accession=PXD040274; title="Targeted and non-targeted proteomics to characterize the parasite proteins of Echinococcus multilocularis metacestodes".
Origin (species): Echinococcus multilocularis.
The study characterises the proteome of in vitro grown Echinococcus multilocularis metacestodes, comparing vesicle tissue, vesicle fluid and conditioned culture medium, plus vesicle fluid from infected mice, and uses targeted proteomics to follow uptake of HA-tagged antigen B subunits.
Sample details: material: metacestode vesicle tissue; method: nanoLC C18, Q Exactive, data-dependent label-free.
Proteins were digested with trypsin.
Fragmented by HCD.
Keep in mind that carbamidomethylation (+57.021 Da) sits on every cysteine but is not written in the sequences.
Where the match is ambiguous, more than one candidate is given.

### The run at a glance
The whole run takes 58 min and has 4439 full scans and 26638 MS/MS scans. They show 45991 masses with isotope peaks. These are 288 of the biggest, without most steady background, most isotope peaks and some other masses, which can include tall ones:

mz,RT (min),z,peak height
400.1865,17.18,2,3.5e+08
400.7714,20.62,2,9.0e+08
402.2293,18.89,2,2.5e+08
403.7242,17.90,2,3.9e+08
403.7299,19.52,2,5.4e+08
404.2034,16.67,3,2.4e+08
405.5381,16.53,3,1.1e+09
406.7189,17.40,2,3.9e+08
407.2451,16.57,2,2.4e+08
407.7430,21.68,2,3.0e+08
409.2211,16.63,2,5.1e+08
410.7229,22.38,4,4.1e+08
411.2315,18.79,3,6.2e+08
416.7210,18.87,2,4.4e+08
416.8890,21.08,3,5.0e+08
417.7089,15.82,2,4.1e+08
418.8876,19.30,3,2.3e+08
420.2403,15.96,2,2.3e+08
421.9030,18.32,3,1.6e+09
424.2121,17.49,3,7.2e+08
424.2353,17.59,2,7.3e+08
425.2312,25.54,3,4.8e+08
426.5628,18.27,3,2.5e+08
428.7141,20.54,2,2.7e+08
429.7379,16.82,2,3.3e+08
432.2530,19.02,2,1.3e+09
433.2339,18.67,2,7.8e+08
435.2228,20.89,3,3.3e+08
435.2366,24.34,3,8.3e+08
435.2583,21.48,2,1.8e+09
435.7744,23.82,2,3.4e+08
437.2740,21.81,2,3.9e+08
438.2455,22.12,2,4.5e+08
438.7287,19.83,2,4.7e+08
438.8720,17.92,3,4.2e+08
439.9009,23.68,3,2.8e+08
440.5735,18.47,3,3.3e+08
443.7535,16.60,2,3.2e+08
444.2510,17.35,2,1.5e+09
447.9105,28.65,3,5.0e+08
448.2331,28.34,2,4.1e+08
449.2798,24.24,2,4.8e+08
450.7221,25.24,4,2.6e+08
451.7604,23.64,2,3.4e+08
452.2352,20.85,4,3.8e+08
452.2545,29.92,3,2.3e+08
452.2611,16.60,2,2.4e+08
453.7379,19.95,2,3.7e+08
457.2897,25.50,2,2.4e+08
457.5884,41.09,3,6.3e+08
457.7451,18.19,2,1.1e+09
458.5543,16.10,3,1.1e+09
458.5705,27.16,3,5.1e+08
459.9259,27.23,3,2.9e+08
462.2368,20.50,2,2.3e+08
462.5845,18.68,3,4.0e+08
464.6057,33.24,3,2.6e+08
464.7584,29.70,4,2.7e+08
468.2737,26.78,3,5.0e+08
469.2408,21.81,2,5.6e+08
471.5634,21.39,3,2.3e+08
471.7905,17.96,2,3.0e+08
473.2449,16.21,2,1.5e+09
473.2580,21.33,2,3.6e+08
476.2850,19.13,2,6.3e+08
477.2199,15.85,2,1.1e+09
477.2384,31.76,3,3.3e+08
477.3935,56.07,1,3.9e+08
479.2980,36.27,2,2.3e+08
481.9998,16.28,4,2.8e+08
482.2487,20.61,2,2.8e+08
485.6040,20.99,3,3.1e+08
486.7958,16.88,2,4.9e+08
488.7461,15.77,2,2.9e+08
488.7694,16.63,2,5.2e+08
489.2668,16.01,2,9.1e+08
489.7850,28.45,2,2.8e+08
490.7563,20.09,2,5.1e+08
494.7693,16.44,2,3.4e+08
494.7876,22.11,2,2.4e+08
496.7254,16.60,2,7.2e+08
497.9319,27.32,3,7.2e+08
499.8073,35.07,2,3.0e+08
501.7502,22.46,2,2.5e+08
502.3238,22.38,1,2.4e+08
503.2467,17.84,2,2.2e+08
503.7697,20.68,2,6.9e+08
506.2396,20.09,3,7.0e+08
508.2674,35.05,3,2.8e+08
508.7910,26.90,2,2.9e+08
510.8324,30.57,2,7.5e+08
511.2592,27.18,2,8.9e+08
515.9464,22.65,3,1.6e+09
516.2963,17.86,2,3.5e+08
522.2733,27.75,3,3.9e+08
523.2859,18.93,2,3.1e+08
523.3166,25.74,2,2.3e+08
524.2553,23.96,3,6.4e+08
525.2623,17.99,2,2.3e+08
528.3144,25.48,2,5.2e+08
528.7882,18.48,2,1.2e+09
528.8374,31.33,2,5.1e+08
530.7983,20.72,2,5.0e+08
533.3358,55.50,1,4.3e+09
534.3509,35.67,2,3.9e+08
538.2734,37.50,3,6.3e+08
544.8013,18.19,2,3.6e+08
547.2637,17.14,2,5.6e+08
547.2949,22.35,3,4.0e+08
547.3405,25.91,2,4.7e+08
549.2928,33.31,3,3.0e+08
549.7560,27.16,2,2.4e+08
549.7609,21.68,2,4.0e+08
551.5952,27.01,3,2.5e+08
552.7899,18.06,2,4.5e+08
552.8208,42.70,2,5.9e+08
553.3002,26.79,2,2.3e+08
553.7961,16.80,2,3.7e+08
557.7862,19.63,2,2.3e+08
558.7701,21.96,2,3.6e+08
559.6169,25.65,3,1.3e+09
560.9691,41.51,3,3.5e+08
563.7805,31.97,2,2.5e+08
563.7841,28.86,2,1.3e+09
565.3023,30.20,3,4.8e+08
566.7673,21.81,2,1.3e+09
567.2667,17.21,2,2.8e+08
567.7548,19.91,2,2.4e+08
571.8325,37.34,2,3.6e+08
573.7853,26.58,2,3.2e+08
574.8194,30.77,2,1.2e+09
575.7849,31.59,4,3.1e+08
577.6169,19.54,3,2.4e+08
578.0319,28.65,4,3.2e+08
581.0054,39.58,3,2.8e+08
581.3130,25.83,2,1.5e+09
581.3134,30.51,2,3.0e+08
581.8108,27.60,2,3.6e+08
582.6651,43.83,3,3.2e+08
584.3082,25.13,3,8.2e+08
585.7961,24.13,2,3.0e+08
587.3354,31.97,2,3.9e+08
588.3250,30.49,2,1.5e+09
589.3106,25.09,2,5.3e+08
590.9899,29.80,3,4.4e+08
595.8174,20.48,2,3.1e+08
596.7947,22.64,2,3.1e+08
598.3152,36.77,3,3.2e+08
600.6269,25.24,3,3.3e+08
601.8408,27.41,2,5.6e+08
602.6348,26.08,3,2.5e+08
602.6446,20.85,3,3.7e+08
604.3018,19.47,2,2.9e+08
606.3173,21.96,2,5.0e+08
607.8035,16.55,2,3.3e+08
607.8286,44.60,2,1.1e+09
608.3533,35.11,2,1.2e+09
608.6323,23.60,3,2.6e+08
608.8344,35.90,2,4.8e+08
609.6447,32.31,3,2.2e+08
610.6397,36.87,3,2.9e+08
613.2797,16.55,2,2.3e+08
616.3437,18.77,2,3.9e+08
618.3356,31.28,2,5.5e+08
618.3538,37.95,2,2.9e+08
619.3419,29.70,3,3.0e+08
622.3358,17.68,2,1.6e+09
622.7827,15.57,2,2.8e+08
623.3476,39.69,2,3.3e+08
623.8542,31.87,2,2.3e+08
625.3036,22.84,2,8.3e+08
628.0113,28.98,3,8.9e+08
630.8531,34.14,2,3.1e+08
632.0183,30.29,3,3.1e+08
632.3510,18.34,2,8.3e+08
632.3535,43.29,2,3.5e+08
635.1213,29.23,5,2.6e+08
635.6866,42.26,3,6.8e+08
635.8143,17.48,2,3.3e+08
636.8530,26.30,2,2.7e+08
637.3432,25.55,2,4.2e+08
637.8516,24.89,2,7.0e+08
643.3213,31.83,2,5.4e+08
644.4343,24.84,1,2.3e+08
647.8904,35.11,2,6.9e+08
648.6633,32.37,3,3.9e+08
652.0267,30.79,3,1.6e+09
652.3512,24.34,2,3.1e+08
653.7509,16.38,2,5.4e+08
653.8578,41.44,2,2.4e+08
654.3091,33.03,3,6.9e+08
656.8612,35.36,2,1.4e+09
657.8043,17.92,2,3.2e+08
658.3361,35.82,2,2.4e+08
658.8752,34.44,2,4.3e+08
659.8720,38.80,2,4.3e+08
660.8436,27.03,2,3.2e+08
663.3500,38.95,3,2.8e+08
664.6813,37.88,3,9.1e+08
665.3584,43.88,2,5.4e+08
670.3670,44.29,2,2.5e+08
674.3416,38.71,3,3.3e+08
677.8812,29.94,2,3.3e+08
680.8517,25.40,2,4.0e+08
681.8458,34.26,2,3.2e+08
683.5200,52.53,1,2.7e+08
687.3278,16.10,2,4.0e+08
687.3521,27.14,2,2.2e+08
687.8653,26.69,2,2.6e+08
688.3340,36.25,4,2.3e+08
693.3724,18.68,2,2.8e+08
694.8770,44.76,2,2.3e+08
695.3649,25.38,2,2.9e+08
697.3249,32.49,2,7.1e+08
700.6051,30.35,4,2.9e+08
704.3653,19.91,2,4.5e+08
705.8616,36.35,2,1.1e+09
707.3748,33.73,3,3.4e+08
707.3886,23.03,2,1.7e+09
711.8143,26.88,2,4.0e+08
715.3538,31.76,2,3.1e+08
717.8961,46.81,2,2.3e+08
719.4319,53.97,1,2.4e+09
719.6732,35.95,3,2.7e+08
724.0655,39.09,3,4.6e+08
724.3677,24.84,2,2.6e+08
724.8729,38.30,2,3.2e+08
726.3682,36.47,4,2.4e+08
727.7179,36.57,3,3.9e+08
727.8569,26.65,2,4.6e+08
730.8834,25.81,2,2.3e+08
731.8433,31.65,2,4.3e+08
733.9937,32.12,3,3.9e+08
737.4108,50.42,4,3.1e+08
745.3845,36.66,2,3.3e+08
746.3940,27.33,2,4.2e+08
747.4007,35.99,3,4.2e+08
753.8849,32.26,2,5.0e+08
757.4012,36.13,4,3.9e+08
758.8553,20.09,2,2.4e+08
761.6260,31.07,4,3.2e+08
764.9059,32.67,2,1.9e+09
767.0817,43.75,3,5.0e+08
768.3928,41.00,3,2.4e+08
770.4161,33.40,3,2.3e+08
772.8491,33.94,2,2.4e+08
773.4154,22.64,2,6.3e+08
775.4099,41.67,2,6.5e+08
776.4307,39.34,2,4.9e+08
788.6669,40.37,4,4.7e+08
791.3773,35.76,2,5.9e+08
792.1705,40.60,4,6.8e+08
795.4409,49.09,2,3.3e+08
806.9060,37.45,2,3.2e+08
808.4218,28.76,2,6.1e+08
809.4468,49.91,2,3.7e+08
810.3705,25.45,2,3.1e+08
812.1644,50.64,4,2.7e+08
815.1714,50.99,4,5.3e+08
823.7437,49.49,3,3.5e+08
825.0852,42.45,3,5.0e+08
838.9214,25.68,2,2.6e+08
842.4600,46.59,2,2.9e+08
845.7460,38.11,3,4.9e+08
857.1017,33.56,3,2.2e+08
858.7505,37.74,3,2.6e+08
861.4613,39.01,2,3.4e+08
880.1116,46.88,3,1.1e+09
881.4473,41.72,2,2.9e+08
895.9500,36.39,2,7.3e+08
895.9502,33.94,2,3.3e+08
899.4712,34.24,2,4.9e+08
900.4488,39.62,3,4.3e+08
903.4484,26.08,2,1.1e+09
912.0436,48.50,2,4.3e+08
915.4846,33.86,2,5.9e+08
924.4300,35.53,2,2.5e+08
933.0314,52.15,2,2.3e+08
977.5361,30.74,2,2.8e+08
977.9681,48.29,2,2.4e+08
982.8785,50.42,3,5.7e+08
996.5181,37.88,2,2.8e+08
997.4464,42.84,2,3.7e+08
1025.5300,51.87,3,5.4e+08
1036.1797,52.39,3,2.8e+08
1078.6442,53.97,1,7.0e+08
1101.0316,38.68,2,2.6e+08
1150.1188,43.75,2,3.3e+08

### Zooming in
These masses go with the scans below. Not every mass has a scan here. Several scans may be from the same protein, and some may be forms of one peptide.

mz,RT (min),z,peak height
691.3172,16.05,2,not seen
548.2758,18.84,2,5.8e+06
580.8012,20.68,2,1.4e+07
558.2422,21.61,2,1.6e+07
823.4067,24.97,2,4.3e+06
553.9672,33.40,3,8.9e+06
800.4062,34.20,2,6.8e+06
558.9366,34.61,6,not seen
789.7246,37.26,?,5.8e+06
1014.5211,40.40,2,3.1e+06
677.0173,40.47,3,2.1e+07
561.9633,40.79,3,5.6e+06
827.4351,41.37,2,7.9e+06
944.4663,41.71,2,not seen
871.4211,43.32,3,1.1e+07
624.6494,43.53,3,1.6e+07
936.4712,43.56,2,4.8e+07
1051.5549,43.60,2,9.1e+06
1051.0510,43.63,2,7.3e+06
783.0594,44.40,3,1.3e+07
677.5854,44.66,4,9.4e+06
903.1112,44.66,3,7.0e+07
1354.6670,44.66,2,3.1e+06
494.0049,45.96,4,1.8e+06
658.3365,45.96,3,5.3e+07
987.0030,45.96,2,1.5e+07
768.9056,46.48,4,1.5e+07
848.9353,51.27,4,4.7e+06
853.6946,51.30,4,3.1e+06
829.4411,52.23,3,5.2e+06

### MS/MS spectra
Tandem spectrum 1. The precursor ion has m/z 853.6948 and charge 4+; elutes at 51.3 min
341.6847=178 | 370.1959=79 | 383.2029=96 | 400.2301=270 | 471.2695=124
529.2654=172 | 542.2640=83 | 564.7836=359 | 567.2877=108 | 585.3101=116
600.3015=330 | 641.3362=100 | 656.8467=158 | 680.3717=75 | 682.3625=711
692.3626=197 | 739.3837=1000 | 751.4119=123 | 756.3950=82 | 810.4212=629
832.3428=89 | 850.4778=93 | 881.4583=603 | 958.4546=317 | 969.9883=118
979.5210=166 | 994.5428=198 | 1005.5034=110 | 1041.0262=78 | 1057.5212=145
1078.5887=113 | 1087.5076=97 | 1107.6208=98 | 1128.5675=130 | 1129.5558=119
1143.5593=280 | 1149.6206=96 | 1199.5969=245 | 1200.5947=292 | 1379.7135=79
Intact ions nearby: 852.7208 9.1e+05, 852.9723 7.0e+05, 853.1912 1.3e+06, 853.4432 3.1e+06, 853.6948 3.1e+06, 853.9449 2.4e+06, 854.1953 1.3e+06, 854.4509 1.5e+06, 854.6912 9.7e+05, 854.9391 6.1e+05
Hits:
1. VPMEALTTDVAALAAGM(ox)AEADKELIAAGPNAPQR as its M+3 isotope (strong)
What each peak is: y(3) +PQR (400.2301); y(4) +A (471.2695); y(5) +N (585.3101); y(6) +P (682.3625); y(6)(2+) (341.6847); y(7) +G (739.3837); y(7)(2+) (370.1959); y(8) +A (810.4212); y(9) +A (881.4583); y(10) +I (994.5428); y(11) +L (1107.6208); b(6) (641.3362); b(9) +TTD (958.4546); b(10) +V (1057.5212); b(11) +A (1128.5675); b(12) +A (1199.5969); y(3)-NH3 (383.2029); int. PMEAL (542.2640); b(12)+i (1200.5947)

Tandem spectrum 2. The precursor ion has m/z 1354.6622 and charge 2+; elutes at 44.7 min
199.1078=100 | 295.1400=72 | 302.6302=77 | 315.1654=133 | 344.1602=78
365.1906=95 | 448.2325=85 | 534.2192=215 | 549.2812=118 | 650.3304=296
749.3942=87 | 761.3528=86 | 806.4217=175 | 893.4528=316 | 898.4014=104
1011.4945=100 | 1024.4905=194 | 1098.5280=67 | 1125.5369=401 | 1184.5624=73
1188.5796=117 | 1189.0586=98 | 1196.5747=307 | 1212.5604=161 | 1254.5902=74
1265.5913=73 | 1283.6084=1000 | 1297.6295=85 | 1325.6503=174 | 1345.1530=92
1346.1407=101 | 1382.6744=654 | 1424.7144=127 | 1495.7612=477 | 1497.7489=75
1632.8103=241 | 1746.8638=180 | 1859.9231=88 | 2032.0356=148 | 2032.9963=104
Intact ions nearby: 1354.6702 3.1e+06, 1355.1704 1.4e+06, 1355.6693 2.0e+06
Hits:
1. LSNPTYGDLNHLVSATMSGVTTCLR as its M+1 isotope (very strong)
What each peak is: y(3) +CLR (448.2325); y(4) +T (549.2812); y(5) +T (650.3304); y(6) +V (749.3942); y(7) +G (806.4217); y(8) +S (893.4528); y(9) +M (1024.4905); y(10) +T (1125.5369); y(11) +A (1196.5747); y(12) +S (1283.6084); y(13) +V (1382.6744); y(14) +L (1495.7612); y(15) +H (1632.8103); y(16) +N (1746.8638); y(17) +L (1859.9231); y(24)(2+) (1297.6295); b(3) +LSN (315.1654); b(11) (1212.5604); b(12) +L (1325.6503); b(13) +V (1424.7144); y(12)-H2O (1265.5913); y(22)-NH3(2+) (1188.5796); a(11) (1184.5624); precursor-H2O(2+) (1345.1530); int. PT (199.1078); int. LNH (365.1906); int. PTYGD (534.2192)

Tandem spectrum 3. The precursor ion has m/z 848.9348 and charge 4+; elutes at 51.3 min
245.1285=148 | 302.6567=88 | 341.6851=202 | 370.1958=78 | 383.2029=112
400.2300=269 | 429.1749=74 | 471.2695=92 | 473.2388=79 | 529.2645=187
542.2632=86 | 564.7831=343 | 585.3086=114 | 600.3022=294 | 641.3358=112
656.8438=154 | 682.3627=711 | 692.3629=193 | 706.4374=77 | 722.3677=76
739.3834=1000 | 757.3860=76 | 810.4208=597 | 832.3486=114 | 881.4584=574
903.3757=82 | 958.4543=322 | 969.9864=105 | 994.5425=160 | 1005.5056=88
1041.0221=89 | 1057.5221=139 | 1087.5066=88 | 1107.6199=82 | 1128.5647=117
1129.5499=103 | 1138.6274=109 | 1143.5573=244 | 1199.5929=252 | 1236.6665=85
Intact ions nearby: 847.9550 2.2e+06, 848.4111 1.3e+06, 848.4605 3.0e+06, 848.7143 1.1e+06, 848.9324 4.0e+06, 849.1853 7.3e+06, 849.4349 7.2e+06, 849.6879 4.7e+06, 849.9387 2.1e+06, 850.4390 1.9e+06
Hits:
1. VPMEALTTDVAALAAGMAEADKELIAAGPNAPQR (very strong)
What each peak is: y(3) +PQR (400.2300); y(4) +A (471.2695); y(5) +N (585.3086); y(6) +P (682.3627); y(6)(2+) (341.6851); y(7) +G (739.3834); y(7)(2+) (370.1958); y(8) +A (810.4208); y(9) +A (881.4584); y(10) +I (994.5425); y(11) +L (1107.6199); y(12) +E (1236.6665); y(19)(2+) (969.9864); y(20)(2+) +A (1005.5056); y(21)(2+) +A (1041.0221); b(6) (641.3358); b(9) +TTD (958.4543); b(10) +V (1057.5221); b(11) +A (1128.5647); b(12) +A (1199.5929); b(23)(2+) (1143.5573); y(3)-NH3 (383.2029); int. PMEAL (542.2632)

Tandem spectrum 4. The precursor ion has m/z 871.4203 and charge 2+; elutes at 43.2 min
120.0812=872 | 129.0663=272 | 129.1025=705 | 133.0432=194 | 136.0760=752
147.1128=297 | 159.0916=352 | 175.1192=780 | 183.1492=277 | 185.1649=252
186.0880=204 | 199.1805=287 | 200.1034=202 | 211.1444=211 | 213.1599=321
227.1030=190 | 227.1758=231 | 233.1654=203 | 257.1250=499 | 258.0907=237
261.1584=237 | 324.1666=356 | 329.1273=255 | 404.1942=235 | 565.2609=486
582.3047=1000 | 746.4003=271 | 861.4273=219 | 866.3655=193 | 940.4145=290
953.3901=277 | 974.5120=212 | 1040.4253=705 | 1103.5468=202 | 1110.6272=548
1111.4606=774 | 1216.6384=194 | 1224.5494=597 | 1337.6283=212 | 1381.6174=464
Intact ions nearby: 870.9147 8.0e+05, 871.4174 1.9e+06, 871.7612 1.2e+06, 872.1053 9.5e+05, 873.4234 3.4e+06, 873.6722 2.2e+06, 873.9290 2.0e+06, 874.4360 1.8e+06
Hits:
1. GAQFLLASSWDCMVR as its M+1 isotope (strong)
What each peak is: y(1) +R (175.1192); y(4) +CMV (565.2609); y(6) +WD (866.3655); y(7) +S (953.3901); y(8) +S (1040.4253); y(9) +A (1111.4606); y(10) +L (1224.5494); y(11) +L (1337.6283); b(2) +GA (129.0663); b(3) +Q (257.1250); b(4) +F (404.1942); int. LL-CO (199.1805); int. AQ (200.1034); int. LL (227.1758); int. FL-CO (233.1654); int. FL (261.1584); immonium F (120.0812); immonium C(cam) (133.0432); immonium W (159.0916)

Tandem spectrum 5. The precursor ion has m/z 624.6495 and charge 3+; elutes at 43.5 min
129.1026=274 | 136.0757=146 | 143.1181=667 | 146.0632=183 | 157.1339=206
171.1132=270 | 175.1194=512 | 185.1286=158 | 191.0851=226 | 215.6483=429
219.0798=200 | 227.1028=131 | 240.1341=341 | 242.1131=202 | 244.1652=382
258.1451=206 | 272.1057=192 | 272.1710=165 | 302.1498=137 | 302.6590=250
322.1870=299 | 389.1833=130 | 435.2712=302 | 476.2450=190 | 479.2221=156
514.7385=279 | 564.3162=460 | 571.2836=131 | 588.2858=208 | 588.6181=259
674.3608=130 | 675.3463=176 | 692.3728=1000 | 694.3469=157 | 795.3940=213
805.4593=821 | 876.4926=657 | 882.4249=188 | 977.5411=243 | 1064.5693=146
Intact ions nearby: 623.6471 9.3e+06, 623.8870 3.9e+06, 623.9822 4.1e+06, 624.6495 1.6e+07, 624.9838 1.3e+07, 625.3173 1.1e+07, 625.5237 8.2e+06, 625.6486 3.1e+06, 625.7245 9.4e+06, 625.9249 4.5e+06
Hits:
1. MSATFVGNSTAIQELFR (very strong)
What each peak is: y(1) +R (175.1194); y(2) +F (322.1870); y(3) +L (435.2712); y(4) +E (564.3162); y(5) +Q (692.3728); y(6) +I (805.4593); y(7) +A (876.4926); y(8) +T (977.5411); y(9) +S (1064.5693); b(2) +MS (219.0798); y(5)-H2O (674.3608); y(5)-NH3 (675.3463); b(3)-H2O (272.1057); a(2) (191.0851); int. AI-CO (157.1339); int. AI (185.1286)

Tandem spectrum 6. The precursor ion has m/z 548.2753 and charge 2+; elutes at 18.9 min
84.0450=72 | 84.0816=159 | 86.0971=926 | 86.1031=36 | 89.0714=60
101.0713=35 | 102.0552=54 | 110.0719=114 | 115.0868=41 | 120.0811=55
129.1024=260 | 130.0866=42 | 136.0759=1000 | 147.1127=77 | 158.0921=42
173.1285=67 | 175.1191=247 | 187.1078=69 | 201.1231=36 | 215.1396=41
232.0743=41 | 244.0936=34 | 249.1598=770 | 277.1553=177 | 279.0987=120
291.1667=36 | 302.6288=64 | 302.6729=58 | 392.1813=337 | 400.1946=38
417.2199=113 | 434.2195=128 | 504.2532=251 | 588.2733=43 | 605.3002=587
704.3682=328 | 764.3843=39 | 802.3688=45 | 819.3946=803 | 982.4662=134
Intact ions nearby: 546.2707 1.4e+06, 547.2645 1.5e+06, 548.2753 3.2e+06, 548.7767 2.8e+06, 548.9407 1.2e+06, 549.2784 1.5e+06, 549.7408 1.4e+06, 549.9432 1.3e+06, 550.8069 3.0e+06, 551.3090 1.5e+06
Hits:
1. LYDVTSGGQR (very strong)
What each peak is: y(1) +R (175.1191); y(4) +GGQ (417.2199); y(5) +S (504.2532); y(6) +T (605.3002); y(7) +V (704.3682); y(8) +D (819.3946); y(9) +Y (982.4662); b(2) +LY (277.1553); b(3) +D (392.1813); y(1)-NH3 (158.0921); y(4)-NH3 (400.1946); y(6)-NH3 (588.2733); y(8)-NH3 (802.3688); a(2) (249.1598); int. VT-CO (173.1285); int. VT (201.1231); int. YD (279.0987); immonium Q-NH3 (84.0450); immonium L/I (86.0971); immonium Q (101.0713); immonium Y (136.0759)

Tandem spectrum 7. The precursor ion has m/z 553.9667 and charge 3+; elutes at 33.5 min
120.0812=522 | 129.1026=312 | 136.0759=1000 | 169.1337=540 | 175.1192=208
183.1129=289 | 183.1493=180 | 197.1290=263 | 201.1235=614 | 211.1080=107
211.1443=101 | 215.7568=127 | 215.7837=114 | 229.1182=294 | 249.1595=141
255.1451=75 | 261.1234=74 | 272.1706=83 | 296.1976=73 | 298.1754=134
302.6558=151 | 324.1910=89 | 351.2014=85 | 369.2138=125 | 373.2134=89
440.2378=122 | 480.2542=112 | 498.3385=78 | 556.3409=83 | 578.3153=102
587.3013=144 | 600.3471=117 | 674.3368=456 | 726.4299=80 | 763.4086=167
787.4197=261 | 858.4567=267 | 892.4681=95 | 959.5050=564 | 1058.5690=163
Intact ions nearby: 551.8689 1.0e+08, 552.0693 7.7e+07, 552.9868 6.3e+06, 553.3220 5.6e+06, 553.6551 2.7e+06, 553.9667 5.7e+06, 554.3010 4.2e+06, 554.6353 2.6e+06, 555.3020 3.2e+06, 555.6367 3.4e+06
Hits:
1. EVIYPVTAISFHQR (very strong)
What each peak is: y(1) +R (175.1192); y(3) +HQ (440.2378); y(4) +F (587.3013); y(5) +S (674.3368); y(6) +I (787.4197); y(7) +A (858.4567); y(8) +T (959.5050); y(8)(2+) (480.2542); y(9) +V (1058.5690); y(10)(2+) +P (578.3153); b(2) +EV (229.1182); b(2)-H2O (211.1080); b(3)-H2O (324.1910); a(2) (201.1235); int. PV-CO (169.1337); int. PV (197.1290); int. YP (261.1234); int. PVT (298.1754); int. PVTA (369.2138); immonium F (120.0812); immonium Y (136.0759)

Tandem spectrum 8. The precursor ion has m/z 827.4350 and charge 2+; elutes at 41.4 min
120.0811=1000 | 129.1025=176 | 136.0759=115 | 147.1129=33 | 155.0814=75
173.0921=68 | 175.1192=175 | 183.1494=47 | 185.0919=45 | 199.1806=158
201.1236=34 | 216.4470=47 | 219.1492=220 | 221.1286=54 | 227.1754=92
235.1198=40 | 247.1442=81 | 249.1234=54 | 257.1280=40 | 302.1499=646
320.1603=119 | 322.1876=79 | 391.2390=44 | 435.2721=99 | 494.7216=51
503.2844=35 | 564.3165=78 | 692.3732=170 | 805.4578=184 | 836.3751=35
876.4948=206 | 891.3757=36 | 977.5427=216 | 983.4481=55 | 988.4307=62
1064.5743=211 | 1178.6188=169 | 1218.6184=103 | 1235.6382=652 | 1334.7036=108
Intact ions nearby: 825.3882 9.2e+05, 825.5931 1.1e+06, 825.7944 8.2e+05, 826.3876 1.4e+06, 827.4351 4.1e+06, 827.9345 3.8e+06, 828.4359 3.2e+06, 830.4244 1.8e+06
Against scan 5, the neutral mass is about 218.07 Da lighter. Recurring here: scan 5's y(2), y(3), y(4), y(5), y(6), y(7), y(8) and y(9).
Hits:
1. ATFVGNSTAIQELFR (very strong)
What each peak is: y(1) +R (175.1192); y(2) +F (322.1876); y(3) +L (435.2721); y(4) +E (564.3165); y(5) +Q (692.3732); y(6) +I (805.4578); y(7) +A (876.4948); y(8) +T (977.5427); y(9) +S (1064.5743); y(10) +N (1178.6188); y(11) +G (1235.6382); y(12) +V (1334.7036); b(2) +AT (173.0921); b(3) +F (320.1603); y(11)-NH3 (1218.6184); b(2)-H2O (155.0814); b(3)-H2O (302.1499); int. FV-CO (219.1492); int. TF-CO (221.1286); int. FV (247.1442); int. TF (249.1234); immonium F (120.0811)

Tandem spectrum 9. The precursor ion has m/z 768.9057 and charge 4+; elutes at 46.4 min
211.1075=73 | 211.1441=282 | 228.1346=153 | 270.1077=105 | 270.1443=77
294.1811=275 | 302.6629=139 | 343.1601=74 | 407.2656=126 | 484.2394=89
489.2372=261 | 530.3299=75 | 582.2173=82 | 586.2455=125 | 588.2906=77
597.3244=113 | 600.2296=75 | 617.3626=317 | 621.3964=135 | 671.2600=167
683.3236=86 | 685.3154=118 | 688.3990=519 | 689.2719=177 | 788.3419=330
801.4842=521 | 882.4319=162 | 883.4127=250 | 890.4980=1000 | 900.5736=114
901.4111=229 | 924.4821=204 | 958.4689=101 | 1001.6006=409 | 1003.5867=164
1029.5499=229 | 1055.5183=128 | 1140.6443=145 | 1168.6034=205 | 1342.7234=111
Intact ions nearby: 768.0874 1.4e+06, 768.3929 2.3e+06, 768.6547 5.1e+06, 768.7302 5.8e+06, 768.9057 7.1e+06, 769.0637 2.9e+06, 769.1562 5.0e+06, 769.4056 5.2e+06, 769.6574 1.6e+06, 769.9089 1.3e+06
Hits: no reliable match

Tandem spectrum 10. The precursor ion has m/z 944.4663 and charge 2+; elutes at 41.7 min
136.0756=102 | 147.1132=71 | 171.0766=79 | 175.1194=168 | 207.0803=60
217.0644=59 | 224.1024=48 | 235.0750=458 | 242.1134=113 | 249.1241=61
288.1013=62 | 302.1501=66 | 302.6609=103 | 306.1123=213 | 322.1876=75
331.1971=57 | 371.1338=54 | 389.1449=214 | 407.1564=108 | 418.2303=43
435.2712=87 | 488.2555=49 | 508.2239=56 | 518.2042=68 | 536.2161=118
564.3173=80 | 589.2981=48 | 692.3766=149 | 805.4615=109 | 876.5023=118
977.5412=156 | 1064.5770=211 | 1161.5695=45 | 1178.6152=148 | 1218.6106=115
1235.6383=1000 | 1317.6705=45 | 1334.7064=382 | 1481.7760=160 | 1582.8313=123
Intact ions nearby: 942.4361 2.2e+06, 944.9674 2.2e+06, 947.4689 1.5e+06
Relative to scan 5, the neutral mass is about 15.99 Da heavier. Shared peaks include scan 5's y(2), y(3), y(4), y(5), y(6), y(7), y(8) and y(9). Moved by the same mass: scan 5's b(2) to 235.0750.
Hits:
1. M(ox)SATFVGNSTAIQELFR (very strong)
What each peak is: y(1) +R (175.1194); y(2) +F (322.1876); y(3) +L (435.2712); y(4) +E (564.3173); y(5) +Q (692.3766); y(6) +I (805.4615); y(7) +A (876.5023); y(8) +T (977.5412); y(9) +S (1064.5770); y(10) +N (1178.6152); y(11) +G (1235.6383); y(12) +V (1334.7064); y(13) +F (1481.7760); y(14) +T (1582.8313); b(2) +M(ox)S (235.0750); b(3) +A (306.1123); b(4) +T (407.1564); y(11)-NH3 (1218.6106); y(12)-NH3 (1317.6705); b(2)-CH4SO (171.0766); b(2)-H2O (217.0644); b(3)-CH4SO (242.1134); b(3)-H2O (288.1013); b(4)-H2O (389.1449); b(5)-H2O (536.2161); b(6)-CH4SO (589.2981); a(2) (207.0803); int. TF (249.1241)

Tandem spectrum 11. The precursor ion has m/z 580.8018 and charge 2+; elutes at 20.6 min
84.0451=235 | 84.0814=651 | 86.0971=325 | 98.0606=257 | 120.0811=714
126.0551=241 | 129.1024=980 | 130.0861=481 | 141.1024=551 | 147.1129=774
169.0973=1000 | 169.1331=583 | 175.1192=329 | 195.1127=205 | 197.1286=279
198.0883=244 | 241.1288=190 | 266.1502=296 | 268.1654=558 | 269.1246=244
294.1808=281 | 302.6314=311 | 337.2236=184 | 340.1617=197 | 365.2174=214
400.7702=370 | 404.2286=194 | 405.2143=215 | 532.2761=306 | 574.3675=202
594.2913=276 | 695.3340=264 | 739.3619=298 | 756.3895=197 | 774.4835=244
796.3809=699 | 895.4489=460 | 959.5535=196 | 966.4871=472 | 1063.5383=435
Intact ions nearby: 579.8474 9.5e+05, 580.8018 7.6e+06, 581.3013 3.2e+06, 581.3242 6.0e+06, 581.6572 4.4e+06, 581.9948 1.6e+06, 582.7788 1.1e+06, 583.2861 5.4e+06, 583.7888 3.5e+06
Hits:
1. PPAVTTGDQFK (very strong)
What each peak is: y(1) +K (147.1129); y(2) +F (294.1808); y(5) +GDQ (594.2913); y(6) +T (695.3340); y(7) +T (796.3809); y(8) +V (895.4489); y(9) +A (966.4871); y(10) +P (1063.5383); y(10)(2+) (532.2761); b(2) +PP (195.1127); b(3) +A (266.1502); b(4) +V (365.2174); b(8) (739.3619); y(1)-H2O (129.1024); y(1)-NH3 (130.0861); y(3)-H2O (404.2286); y(3)-NH3 (405.2143); a(4) (337.2236); int. PA-CO (141.1024); int. PA (169.0973); int. PAV (268.1654); immonium Q-NH3 (84.0451); immonium K-NH3 (84.0814); immonium F (120.0811)

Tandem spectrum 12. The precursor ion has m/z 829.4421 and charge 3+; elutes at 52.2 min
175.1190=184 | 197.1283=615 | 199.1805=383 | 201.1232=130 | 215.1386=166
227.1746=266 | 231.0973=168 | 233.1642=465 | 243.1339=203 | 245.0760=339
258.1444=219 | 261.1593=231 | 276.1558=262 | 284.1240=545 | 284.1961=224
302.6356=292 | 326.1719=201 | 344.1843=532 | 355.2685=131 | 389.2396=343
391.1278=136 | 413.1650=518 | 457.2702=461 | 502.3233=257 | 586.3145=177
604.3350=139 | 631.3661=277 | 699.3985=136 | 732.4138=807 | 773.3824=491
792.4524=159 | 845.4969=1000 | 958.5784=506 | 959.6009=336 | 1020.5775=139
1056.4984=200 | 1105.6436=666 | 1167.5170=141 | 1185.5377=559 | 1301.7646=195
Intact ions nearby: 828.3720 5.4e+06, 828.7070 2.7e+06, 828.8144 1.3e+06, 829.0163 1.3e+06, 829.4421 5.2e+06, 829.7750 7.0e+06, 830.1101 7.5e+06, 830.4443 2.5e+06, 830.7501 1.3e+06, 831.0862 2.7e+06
Hits:
1. LLGVCTEPADEPVFIITELLEK (very strong)
What each peak is: y(2) +EK (276.1558); y(3) +L (389.2396); y(4) +L (502.3233); y(5) +E (631.3661); y(6) +T (732.4138); y(7) +I (845.4969); y(8) +I (958.5784); y(9) +F (1105.6436); y(11) +PV (1301.7646); b(2) +LL (227.1746); b(3) +G (284.1961); b(7) (773.3824); b(10) +PAD (1056.4984); b(11) +E (1185.5377); y(2)-H2O (258.1444); b(11)-H2O (1167.5170); a(2) (199.1805); int. PV (197.1283); int. IT (215.1386); int. TE (231.0973); int. FI-CO (233.1642); int. EL (243.1339); int. DE (245.0760); int. FI (261.1593); int. PAD (284.1240); int. EPV (326.1719); int. CTE (391.1278); int. EPAD (413.1650)

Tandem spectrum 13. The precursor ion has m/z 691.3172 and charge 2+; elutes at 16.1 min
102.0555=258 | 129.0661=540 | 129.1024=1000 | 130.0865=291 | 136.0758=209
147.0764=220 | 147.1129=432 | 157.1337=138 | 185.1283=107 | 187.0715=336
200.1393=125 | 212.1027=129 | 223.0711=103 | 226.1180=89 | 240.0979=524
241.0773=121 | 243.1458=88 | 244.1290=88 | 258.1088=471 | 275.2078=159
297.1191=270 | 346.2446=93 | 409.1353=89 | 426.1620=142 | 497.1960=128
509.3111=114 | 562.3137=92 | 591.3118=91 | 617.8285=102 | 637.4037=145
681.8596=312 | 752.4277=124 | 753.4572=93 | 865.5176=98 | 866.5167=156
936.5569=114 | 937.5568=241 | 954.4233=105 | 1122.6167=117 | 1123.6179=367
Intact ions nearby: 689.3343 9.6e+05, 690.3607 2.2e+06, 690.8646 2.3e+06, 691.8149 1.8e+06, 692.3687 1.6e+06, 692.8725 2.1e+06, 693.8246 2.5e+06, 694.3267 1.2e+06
Hits:
1. LADQNSTASSMEK (strong)
What each peak is: y(1) +K (147.1129); y(9) (954.4233); b(2) +LA (185.1283); y(1)-H2O (129.1024); y(1)-NH3 (130.0865); a(2) (157.1337); immonium E (102.0555)

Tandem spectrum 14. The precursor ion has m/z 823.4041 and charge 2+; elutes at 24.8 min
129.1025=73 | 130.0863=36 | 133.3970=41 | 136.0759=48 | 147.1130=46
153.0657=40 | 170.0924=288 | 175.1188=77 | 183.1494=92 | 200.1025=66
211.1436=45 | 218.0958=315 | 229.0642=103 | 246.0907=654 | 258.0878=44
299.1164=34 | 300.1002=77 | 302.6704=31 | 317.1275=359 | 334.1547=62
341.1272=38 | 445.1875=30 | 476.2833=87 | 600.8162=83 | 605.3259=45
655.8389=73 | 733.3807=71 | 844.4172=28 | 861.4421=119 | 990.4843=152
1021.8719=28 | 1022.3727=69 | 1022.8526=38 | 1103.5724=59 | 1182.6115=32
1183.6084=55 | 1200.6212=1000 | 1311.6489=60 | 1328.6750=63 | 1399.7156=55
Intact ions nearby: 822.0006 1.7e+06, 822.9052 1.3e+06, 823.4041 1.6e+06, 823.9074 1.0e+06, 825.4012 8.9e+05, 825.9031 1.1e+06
Hits:
1. NMAQPIEQQESTLR as its M+1 isotope (very strong)
What each peak is: y(1) +R (175.1188); y(4) +STL (476.2833); y(5) +E (605.3259); y(6) +Q (733.3807); y(7) +Q (861.4421); y(8) +E (990.4843); y(9) +I (1103.5724); y(10) +P (1200.6212); y(10)(2+) (600.8162); y(11) +Q (1328.6750); y(12) +A (1399.7156); b(2) +NM (246.0907); b(3) +A (317.1275); b(4) +Q (445.1875); y(7)-NH3 (844.4172); y(10)-H2O (1182.6115); y(11)-NH3 (1311.6489); y(11)-H2O(2+) (655.8389); b(2)-NH3 (229.0642); b(3)-H2O (299.1164); b(3)-NH3 (300.1002); a(2) (218.0958); int. PI-CO (183.1494); int. AQ (200.1025); int. PI (211.1436); y(10)-H2O+i (1183.6084)

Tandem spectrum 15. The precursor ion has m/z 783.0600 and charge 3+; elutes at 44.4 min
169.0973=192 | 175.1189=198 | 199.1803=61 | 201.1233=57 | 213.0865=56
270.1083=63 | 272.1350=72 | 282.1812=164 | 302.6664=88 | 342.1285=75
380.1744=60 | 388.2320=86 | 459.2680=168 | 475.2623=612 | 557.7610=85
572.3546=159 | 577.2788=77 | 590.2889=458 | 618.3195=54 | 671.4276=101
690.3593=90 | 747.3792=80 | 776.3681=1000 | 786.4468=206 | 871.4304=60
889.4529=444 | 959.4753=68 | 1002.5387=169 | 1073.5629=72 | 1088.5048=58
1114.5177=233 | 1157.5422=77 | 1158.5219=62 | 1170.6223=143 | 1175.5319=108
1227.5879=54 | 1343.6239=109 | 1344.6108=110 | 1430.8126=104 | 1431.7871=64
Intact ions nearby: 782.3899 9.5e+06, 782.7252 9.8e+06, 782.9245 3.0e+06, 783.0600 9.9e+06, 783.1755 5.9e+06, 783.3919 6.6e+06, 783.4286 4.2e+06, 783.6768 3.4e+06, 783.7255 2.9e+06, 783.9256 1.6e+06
Hits: no peptide assigned

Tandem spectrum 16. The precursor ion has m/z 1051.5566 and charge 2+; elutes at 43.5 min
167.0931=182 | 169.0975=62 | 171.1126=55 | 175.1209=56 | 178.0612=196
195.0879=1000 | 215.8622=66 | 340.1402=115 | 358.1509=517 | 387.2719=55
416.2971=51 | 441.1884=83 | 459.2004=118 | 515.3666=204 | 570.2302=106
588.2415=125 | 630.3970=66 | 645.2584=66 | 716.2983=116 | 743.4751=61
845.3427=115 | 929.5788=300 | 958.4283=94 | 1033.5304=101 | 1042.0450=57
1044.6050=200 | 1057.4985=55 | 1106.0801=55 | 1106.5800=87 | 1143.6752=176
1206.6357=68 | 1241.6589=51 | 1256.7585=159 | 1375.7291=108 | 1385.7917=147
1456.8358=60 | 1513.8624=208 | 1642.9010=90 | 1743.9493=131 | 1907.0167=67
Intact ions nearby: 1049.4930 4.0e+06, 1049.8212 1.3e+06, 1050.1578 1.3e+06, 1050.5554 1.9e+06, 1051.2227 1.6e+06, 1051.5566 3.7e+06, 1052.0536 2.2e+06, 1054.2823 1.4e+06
Hits:
1. GHYTEGAELVDSVLDVIRK as its M+1 isotope (strong)
2. GHYTEGAELVDSVLDIVRK as its M+1 isotope (very weak)
The evidence is split between these peptides.
What each peak is (best match): y(3) +IRK (416.2971); y(4) +V (515.3666); y(5) +D (630.3970); y(6) +L (743.4751); y(8) +SV (929.5788); y(9) +D (1044.6050); y(10) +V (1143.6752); y(11) +L (1256.7585); y(12) +E (1385.7917); y(13) +A (1456.8358); y(14) +G (1513.8624); y(15) +E (1642.9010); y(16) +T (1743.9493); y(17) +Y (1907.0167); b(2) +GH (195.0879); b(3) +Y (358.1509); b(4) +T (459.2004); b(5) +E (588.2415); b(6) +G (645.2584); b(7) +A (716.2983); b(8) +E (845.3427); b(9) +L (958.4283); b(10) +V (1057.4985); b(3)-H2O (340.1402); b(4)-H2O (441.1884); b(5)-H2O (570.2302); a(2) (167.0931); precursor-H2O(2+) (1042.0450)

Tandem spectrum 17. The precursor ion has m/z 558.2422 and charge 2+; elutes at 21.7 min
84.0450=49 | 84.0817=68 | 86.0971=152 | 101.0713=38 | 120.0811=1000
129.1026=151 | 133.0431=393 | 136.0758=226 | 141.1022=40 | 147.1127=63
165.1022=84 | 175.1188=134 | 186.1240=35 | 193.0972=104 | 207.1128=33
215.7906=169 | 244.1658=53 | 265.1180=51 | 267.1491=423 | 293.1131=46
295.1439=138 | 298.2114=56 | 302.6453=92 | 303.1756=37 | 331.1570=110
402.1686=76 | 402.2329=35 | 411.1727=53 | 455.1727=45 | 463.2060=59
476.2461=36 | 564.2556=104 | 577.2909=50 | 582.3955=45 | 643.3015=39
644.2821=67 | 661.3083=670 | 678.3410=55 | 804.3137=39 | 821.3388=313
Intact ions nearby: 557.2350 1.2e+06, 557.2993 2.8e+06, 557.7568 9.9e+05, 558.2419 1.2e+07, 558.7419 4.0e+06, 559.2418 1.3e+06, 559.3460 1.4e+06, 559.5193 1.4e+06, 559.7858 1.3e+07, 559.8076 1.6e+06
Hits:
1. FFCPTCQR (very strong)
What each peak is: y(1) +R (175.1188); y(2) +Q (303.1756); y(3) +C (463.2060); y(4) +T (564.2556); y(5) +P (661.3083); y(5)(2+) (331.1570); y(6) +C (821.3388); y(6)(2+) (411.1727); b(2) +FF (295.1439); b(3) +C (455.1727); y(5)-H2O (643.3015); y(5)-NH3 (644.2821); y(6)-NH3 (804.3137); y(6)-H2O(2+) (402.1686); a(2) (267.1491); immonium Q-NH3 (84.0450); immonium Q (101.0713); immonium F (120.0811); immonium C(cam) (133.0431)

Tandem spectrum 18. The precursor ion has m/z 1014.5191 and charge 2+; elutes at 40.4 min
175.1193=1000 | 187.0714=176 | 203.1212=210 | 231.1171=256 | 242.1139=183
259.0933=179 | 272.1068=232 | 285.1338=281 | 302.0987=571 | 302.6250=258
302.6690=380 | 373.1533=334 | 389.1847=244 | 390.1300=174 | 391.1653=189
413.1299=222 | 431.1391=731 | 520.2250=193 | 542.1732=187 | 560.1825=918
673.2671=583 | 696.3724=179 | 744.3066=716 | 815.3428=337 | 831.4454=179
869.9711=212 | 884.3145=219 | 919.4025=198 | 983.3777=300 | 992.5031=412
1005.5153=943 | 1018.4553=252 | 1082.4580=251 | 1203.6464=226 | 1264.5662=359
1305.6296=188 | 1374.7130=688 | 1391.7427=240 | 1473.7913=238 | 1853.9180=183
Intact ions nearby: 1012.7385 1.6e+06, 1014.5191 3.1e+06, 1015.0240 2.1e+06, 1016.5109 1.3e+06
Hits:
1. MSATFVGNSTAIQELFRR (weak)
What each peak is: y(1) +R (175.1193); y(12) (1391.7427); y(12)(2+) (696.3724); y(15)(2+) +TFV (869.9711); b(4) (391.1653); b(17) (1853.9180); y(6)-NH3 (831.4454); y(10)-NH3 (1203.6464); y(12)-NH3 (1374.7130); y(13)-NH3 (1473.7913); b(3)-H2O (272.1068); b(4)-H2O (373.1533); b(5)-H2O (520.2250); precursor-H2O(2+) (1005.5153)

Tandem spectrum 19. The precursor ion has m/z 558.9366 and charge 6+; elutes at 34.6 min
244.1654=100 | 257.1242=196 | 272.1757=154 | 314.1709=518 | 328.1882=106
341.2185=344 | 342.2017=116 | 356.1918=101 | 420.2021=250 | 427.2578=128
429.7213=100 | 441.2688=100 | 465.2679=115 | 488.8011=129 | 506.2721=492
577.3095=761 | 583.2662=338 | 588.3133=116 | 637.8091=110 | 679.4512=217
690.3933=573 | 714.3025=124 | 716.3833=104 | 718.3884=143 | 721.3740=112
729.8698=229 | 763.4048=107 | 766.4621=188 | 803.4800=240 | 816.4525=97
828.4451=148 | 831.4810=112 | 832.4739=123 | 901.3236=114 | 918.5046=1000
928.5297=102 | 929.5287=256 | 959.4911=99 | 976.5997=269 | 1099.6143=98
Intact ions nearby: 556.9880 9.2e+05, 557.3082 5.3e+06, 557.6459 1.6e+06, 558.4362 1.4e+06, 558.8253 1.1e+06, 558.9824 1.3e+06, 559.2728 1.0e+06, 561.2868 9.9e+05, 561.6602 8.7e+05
Hits: not identified

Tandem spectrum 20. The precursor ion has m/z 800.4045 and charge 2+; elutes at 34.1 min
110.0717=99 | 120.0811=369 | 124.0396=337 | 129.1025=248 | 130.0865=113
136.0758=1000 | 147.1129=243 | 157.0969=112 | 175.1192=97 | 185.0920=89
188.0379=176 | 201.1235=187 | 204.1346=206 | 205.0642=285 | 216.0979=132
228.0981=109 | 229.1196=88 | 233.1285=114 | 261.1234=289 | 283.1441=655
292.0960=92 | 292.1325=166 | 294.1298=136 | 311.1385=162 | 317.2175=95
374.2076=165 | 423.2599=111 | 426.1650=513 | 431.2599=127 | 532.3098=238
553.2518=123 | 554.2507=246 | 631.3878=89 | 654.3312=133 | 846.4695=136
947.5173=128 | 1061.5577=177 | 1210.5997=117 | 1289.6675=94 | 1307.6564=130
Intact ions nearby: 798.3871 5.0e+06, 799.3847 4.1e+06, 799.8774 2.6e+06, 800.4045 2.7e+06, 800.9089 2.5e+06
Hits:
1. YFDLNTSQVTNLGK (very strong)
What each peak is: y(1) +K (147.1129); y(2) +G (204.1346); y(3) +L (317.2175); y(4) +N (431.2599); y(5) +T (532.3098); y(8) +SQV (846.4695); y(9) +T (947.5173); y(10) +N (1061.5577); y(12) +DL (1289.6675); b(2) +YF (311.1385); b(3) +D (426.1650); y(1)-H2O (129.1025); y(1)-NH3 (130.0865); a(2) (283.1441); int. VT (201.1235); int. NT (216.0979); int. DL (229.1196); immonium F (120.0811); immonium Y (136.0758)

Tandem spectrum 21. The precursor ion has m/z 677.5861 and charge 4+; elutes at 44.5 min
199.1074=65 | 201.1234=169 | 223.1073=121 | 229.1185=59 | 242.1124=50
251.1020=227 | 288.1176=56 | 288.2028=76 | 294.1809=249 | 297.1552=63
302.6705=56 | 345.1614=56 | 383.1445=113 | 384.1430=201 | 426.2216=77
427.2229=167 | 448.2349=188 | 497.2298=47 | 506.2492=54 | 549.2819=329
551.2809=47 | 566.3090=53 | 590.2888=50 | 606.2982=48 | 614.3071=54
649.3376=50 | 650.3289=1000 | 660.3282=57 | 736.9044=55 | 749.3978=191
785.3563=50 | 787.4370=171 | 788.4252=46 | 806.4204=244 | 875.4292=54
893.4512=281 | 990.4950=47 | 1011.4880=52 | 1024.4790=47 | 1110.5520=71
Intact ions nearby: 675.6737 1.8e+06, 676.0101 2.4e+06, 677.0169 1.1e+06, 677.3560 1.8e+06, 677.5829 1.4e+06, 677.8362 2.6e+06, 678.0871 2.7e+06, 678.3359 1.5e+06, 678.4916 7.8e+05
Hits:
1. LSNPTYGDLNHLVSATMSGVTTCLR (strong)
What each peak is: y(2) +LR (288.2028); y(3) +C (448.2349); y(4) +T (549.2819); y(5) +T (650.3289); y(6) +V (749.3978); y(7) +G (806.4204); y(8) +S (893.4512); b(2) +LS (201.1234); b(3)-H2O (297.1552); int. PT (199.1074); int. DL (229.1185)

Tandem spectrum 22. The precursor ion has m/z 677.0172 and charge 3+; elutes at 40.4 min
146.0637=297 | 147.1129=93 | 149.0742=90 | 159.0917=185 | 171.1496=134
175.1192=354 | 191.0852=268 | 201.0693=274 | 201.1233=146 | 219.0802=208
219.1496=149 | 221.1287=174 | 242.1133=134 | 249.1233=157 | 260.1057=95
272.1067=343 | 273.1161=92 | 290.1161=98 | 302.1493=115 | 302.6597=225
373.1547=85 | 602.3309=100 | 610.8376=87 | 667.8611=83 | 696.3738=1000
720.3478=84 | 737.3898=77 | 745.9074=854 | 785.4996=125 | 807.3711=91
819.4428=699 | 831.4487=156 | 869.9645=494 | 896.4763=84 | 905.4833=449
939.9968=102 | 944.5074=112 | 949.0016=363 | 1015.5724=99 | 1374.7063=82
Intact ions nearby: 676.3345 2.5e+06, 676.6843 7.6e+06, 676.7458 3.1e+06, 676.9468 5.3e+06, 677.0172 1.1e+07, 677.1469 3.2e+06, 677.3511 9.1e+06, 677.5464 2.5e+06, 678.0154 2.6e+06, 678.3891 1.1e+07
Hits:
1. MSATFVGNSTAIQELFRR as its M+1 isotope (very strong)
What each peak is: y(1) +R (175.1192); y(10)(2+) (610.8376); y(11)(2+) +N (667.8611); y(12)(2+) +G (696.3738); y(13)(2+) +V (745.9074); y(14)(2+) +F (819.4428); y(15)(2+) +T (869.9645); y(16)(2+) +A (905.4833); y(17)(2+) +S (949.0016); b(2) +MS (219.0802); b(3) +A (290.1161); y(6)-NH3 (831.4487); y(8)-NH3 (1015.5724); y(10)-NH3(2+) (602.3309); y(12)-NH3 (1374.7063); y(13)-NH3(2+) (737.3898); y(16)-H2O(2+) (896.4763); y(17)-H2O(2+) (939.9968); b(2)-H2O (201.0693); b(3)-H2O (272.1067); b(4)-H2O (373.1547); a(2) (191.0852); int. TF-CO (221.1287); int. TF (249.1233)

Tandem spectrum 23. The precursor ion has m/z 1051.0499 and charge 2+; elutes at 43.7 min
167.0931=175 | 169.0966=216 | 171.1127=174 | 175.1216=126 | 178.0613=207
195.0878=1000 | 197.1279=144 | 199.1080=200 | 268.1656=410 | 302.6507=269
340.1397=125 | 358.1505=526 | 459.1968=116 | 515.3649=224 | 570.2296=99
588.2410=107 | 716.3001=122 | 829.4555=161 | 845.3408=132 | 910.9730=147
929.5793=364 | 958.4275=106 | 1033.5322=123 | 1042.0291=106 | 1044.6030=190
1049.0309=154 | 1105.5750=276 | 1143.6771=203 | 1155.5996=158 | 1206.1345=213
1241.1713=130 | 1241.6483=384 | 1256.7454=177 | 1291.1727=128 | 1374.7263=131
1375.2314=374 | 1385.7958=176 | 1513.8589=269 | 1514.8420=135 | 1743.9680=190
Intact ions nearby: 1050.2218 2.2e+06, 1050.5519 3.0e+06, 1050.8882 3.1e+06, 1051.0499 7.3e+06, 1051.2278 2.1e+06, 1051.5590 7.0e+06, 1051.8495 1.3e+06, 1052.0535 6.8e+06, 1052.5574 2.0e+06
Hits:
1. GHYTEGAELVDSVLDVIRK (weak)
2. GHYTEGAELVDSVLDIVRK (weak)
The evidence is split between these peptides.
What each peak is (best match): y(4) (515.3649); y(8) (929.5793); y(9) +D (1044.6030); y(10) +V (1143.6771); y(11) +L (1256.7454); y(12) +E (1385.7958); y(14) +GA (1513.8589); b(2) +GH (195.0878); b(3) +Y (358.1505); b(4) +T (459.1968); b(5) +E (588.2410); b(7) +GA (716.3001); b(8) +E (845.3408); b(9) +L (958.4275); b(3)-H2O (340.1397); b(5)-H2O (570.2296); a(2) (167.0931)

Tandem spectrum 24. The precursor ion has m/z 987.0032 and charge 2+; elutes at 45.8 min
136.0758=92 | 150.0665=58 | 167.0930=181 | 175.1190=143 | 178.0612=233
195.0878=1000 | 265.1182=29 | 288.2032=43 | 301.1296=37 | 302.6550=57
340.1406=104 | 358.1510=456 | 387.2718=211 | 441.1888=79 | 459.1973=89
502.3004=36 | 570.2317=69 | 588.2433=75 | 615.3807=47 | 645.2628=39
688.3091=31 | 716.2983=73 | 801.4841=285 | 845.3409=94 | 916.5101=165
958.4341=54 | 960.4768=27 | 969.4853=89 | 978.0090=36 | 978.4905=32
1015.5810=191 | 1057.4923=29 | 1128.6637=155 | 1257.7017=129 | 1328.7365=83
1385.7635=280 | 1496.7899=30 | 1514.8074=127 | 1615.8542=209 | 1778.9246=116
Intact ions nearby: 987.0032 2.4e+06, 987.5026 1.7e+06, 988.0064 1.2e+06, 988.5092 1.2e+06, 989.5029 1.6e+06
Hits:
1. GHYTEGAELVDSVLDVIR (strong)
2. GHYTEGAELVDSVLDIVR (very weak)
The evidence is split between these peptides.
What each peak is (best match): y(1) +R (175.1190); y(2) +I (288.2032); y(3) +V (387.2718); y(4) +D (502.3004); y(5) +L (615.3807); y(7) +SV (801.4841); y(8) +D (916.5101); y(9) +V (1015.5810); y(10) +L (1128.6637); y(11) +E (1257.7017); y(12) +A (1328.7365); y(13) +G (1385.7635); y(14) +E (1514.8074); y(15) +T (1615.8542); y(16) +Y (1778.9246); b(2) +GH (195.0878); b(3) +Y (358.1510); b(4) +T (459.1973); b(5) +E (588.2433); b(6) +G (645.2628); b(7) +A (716.2983); b(8) +E (845.3409); b(9) +L (958.4341); b(10) +V (1057.4923); y(14)-H2O (1496.7899); b(3)-H2O (340.1406); b(4)-H2O (441.1888); b(5)-H2O (570.2317); a(2) (167.0930); a(7) (688.3091); precursor-NH3(2+) (978.4905); int. YT (265.1182); int. HY (301.1296); immonium Y (136.0758)

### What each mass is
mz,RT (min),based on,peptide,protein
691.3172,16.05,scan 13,LADQNSTASSMEK,Formin proteiny 2 domain containing protein (A0A068YEZ1)
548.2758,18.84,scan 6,LYDVTSGGQR,Mitotic checkpoint protein bub3 (A0A087W275)
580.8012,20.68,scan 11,PPAVTTGDQFK,Mitotic checkpoint protein bub3 (A0A087W275)
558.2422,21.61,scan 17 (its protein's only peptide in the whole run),FFCPTCQR,Lipopolysaccharide induced TNF alpha factor (A0A068Y581) (rests on one peptide)
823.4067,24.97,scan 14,NMAQPIEQQESTLR as its M+1 isotope,Mitotic checkpoint protein bub3 (A0A087W275)
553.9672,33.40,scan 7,EVIYPVTAISFHQR,Mitotic checkpoint protein bub3 (A0A087W275)
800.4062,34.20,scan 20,YFDLNTSQVTNLGK,Mitotic checkpoint protein bub3 (A0A087W275)
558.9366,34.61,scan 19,unknown,-
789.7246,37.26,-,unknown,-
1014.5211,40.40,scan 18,MSATFVGNSTAIQELFRR (uncertain),"TUB-2, if the peptide is right"
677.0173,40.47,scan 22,MSATFVGNSTAIQELFRR as its M+1 isotope,TUB-2
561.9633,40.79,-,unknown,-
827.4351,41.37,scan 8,ATFVGNSTAIQELFR,TUB-2
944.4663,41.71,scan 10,M(ox)SATFVGNSTAIQELFR,TUB-2
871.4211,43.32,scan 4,GAQFLLASSWDCMVR as its M+1 isotope,Mitotic checkpoint protein bub3 (A0A087W275)
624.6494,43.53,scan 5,MSATFVGNSTAIQELFR,TUB-2
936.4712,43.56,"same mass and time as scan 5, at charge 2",MSATFVGNSTAIQELFR,TUB-2
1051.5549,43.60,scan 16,GHYTEGAELVDSVLDVIRK as its M+1 isotope,TUB-2
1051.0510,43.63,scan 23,GHYTEGAELVDSVLDVIRK (only a guess),"TUB-2, if the peptide is right"
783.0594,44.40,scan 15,unknown,-
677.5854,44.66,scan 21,LSNPTYGDLNHLVSATMSGVTTCLR,TUB-2
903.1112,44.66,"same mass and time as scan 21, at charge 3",LSNPTYGDLNHLVSATMSGVTTCLR,TUB-2
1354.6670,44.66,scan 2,LSNPTYGDLNHLVSATMSGVTTCLR as its M+1 isotope,TUB-2
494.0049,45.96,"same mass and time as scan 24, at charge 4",GHYTEGAELVDSVLDVIR,TUB-2
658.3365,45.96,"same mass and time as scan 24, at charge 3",GHYTEGAELVDSVLDVIR,TUB-2
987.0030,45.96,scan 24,GHYTEGAELVDSVLDVIR,TUB-2
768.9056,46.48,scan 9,unknown,-
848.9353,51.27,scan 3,VPMEALTTDVAALAAGMAEADKELIAAGPNAPQR,Formin proteiny 2 domain containing protein (A0A068YEZ1)
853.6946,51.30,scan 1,VPMEALTTDVAALAAGM(ox)AEADKELIAAGPNAPQR as its M+3 isotope,Formin proteiny 2 domain containing protein (A0A068YEZ1)
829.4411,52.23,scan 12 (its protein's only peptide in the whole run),LLGVCTEPADEPVFIITELLEK,Tyrosine-protein kinase (A0A087VZ06) (rests on one peptide)

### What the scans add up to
- Scans 1, 3 and 13: 2 peptides of Formin proteiny 2 domain containing protein (EmuJ_001084800, A0A068YEZ1). These scans cover residues 465-477 and 857-890 of its 1124 residues.
- Scans 2, 5, 8, 10, 16, 21, 22 and 24: 6 peptides of Tubulin beta-2 chain (TUB-2, Q9NFZ6). These scans cover residues 104-122, 217-241 and 363-380 of its 445 residues. Scans 18 and 23 may belong here too.
- Scans 4, 6, 7, 11, 14 and 20: 6 peptides of Mitotic checkpoint protein bub3 (EmuJ_000256300, A0A087W275). These scans cover residues 2-12, 31-55, 86-99, 182-195 and 248-261 of its 366 residues.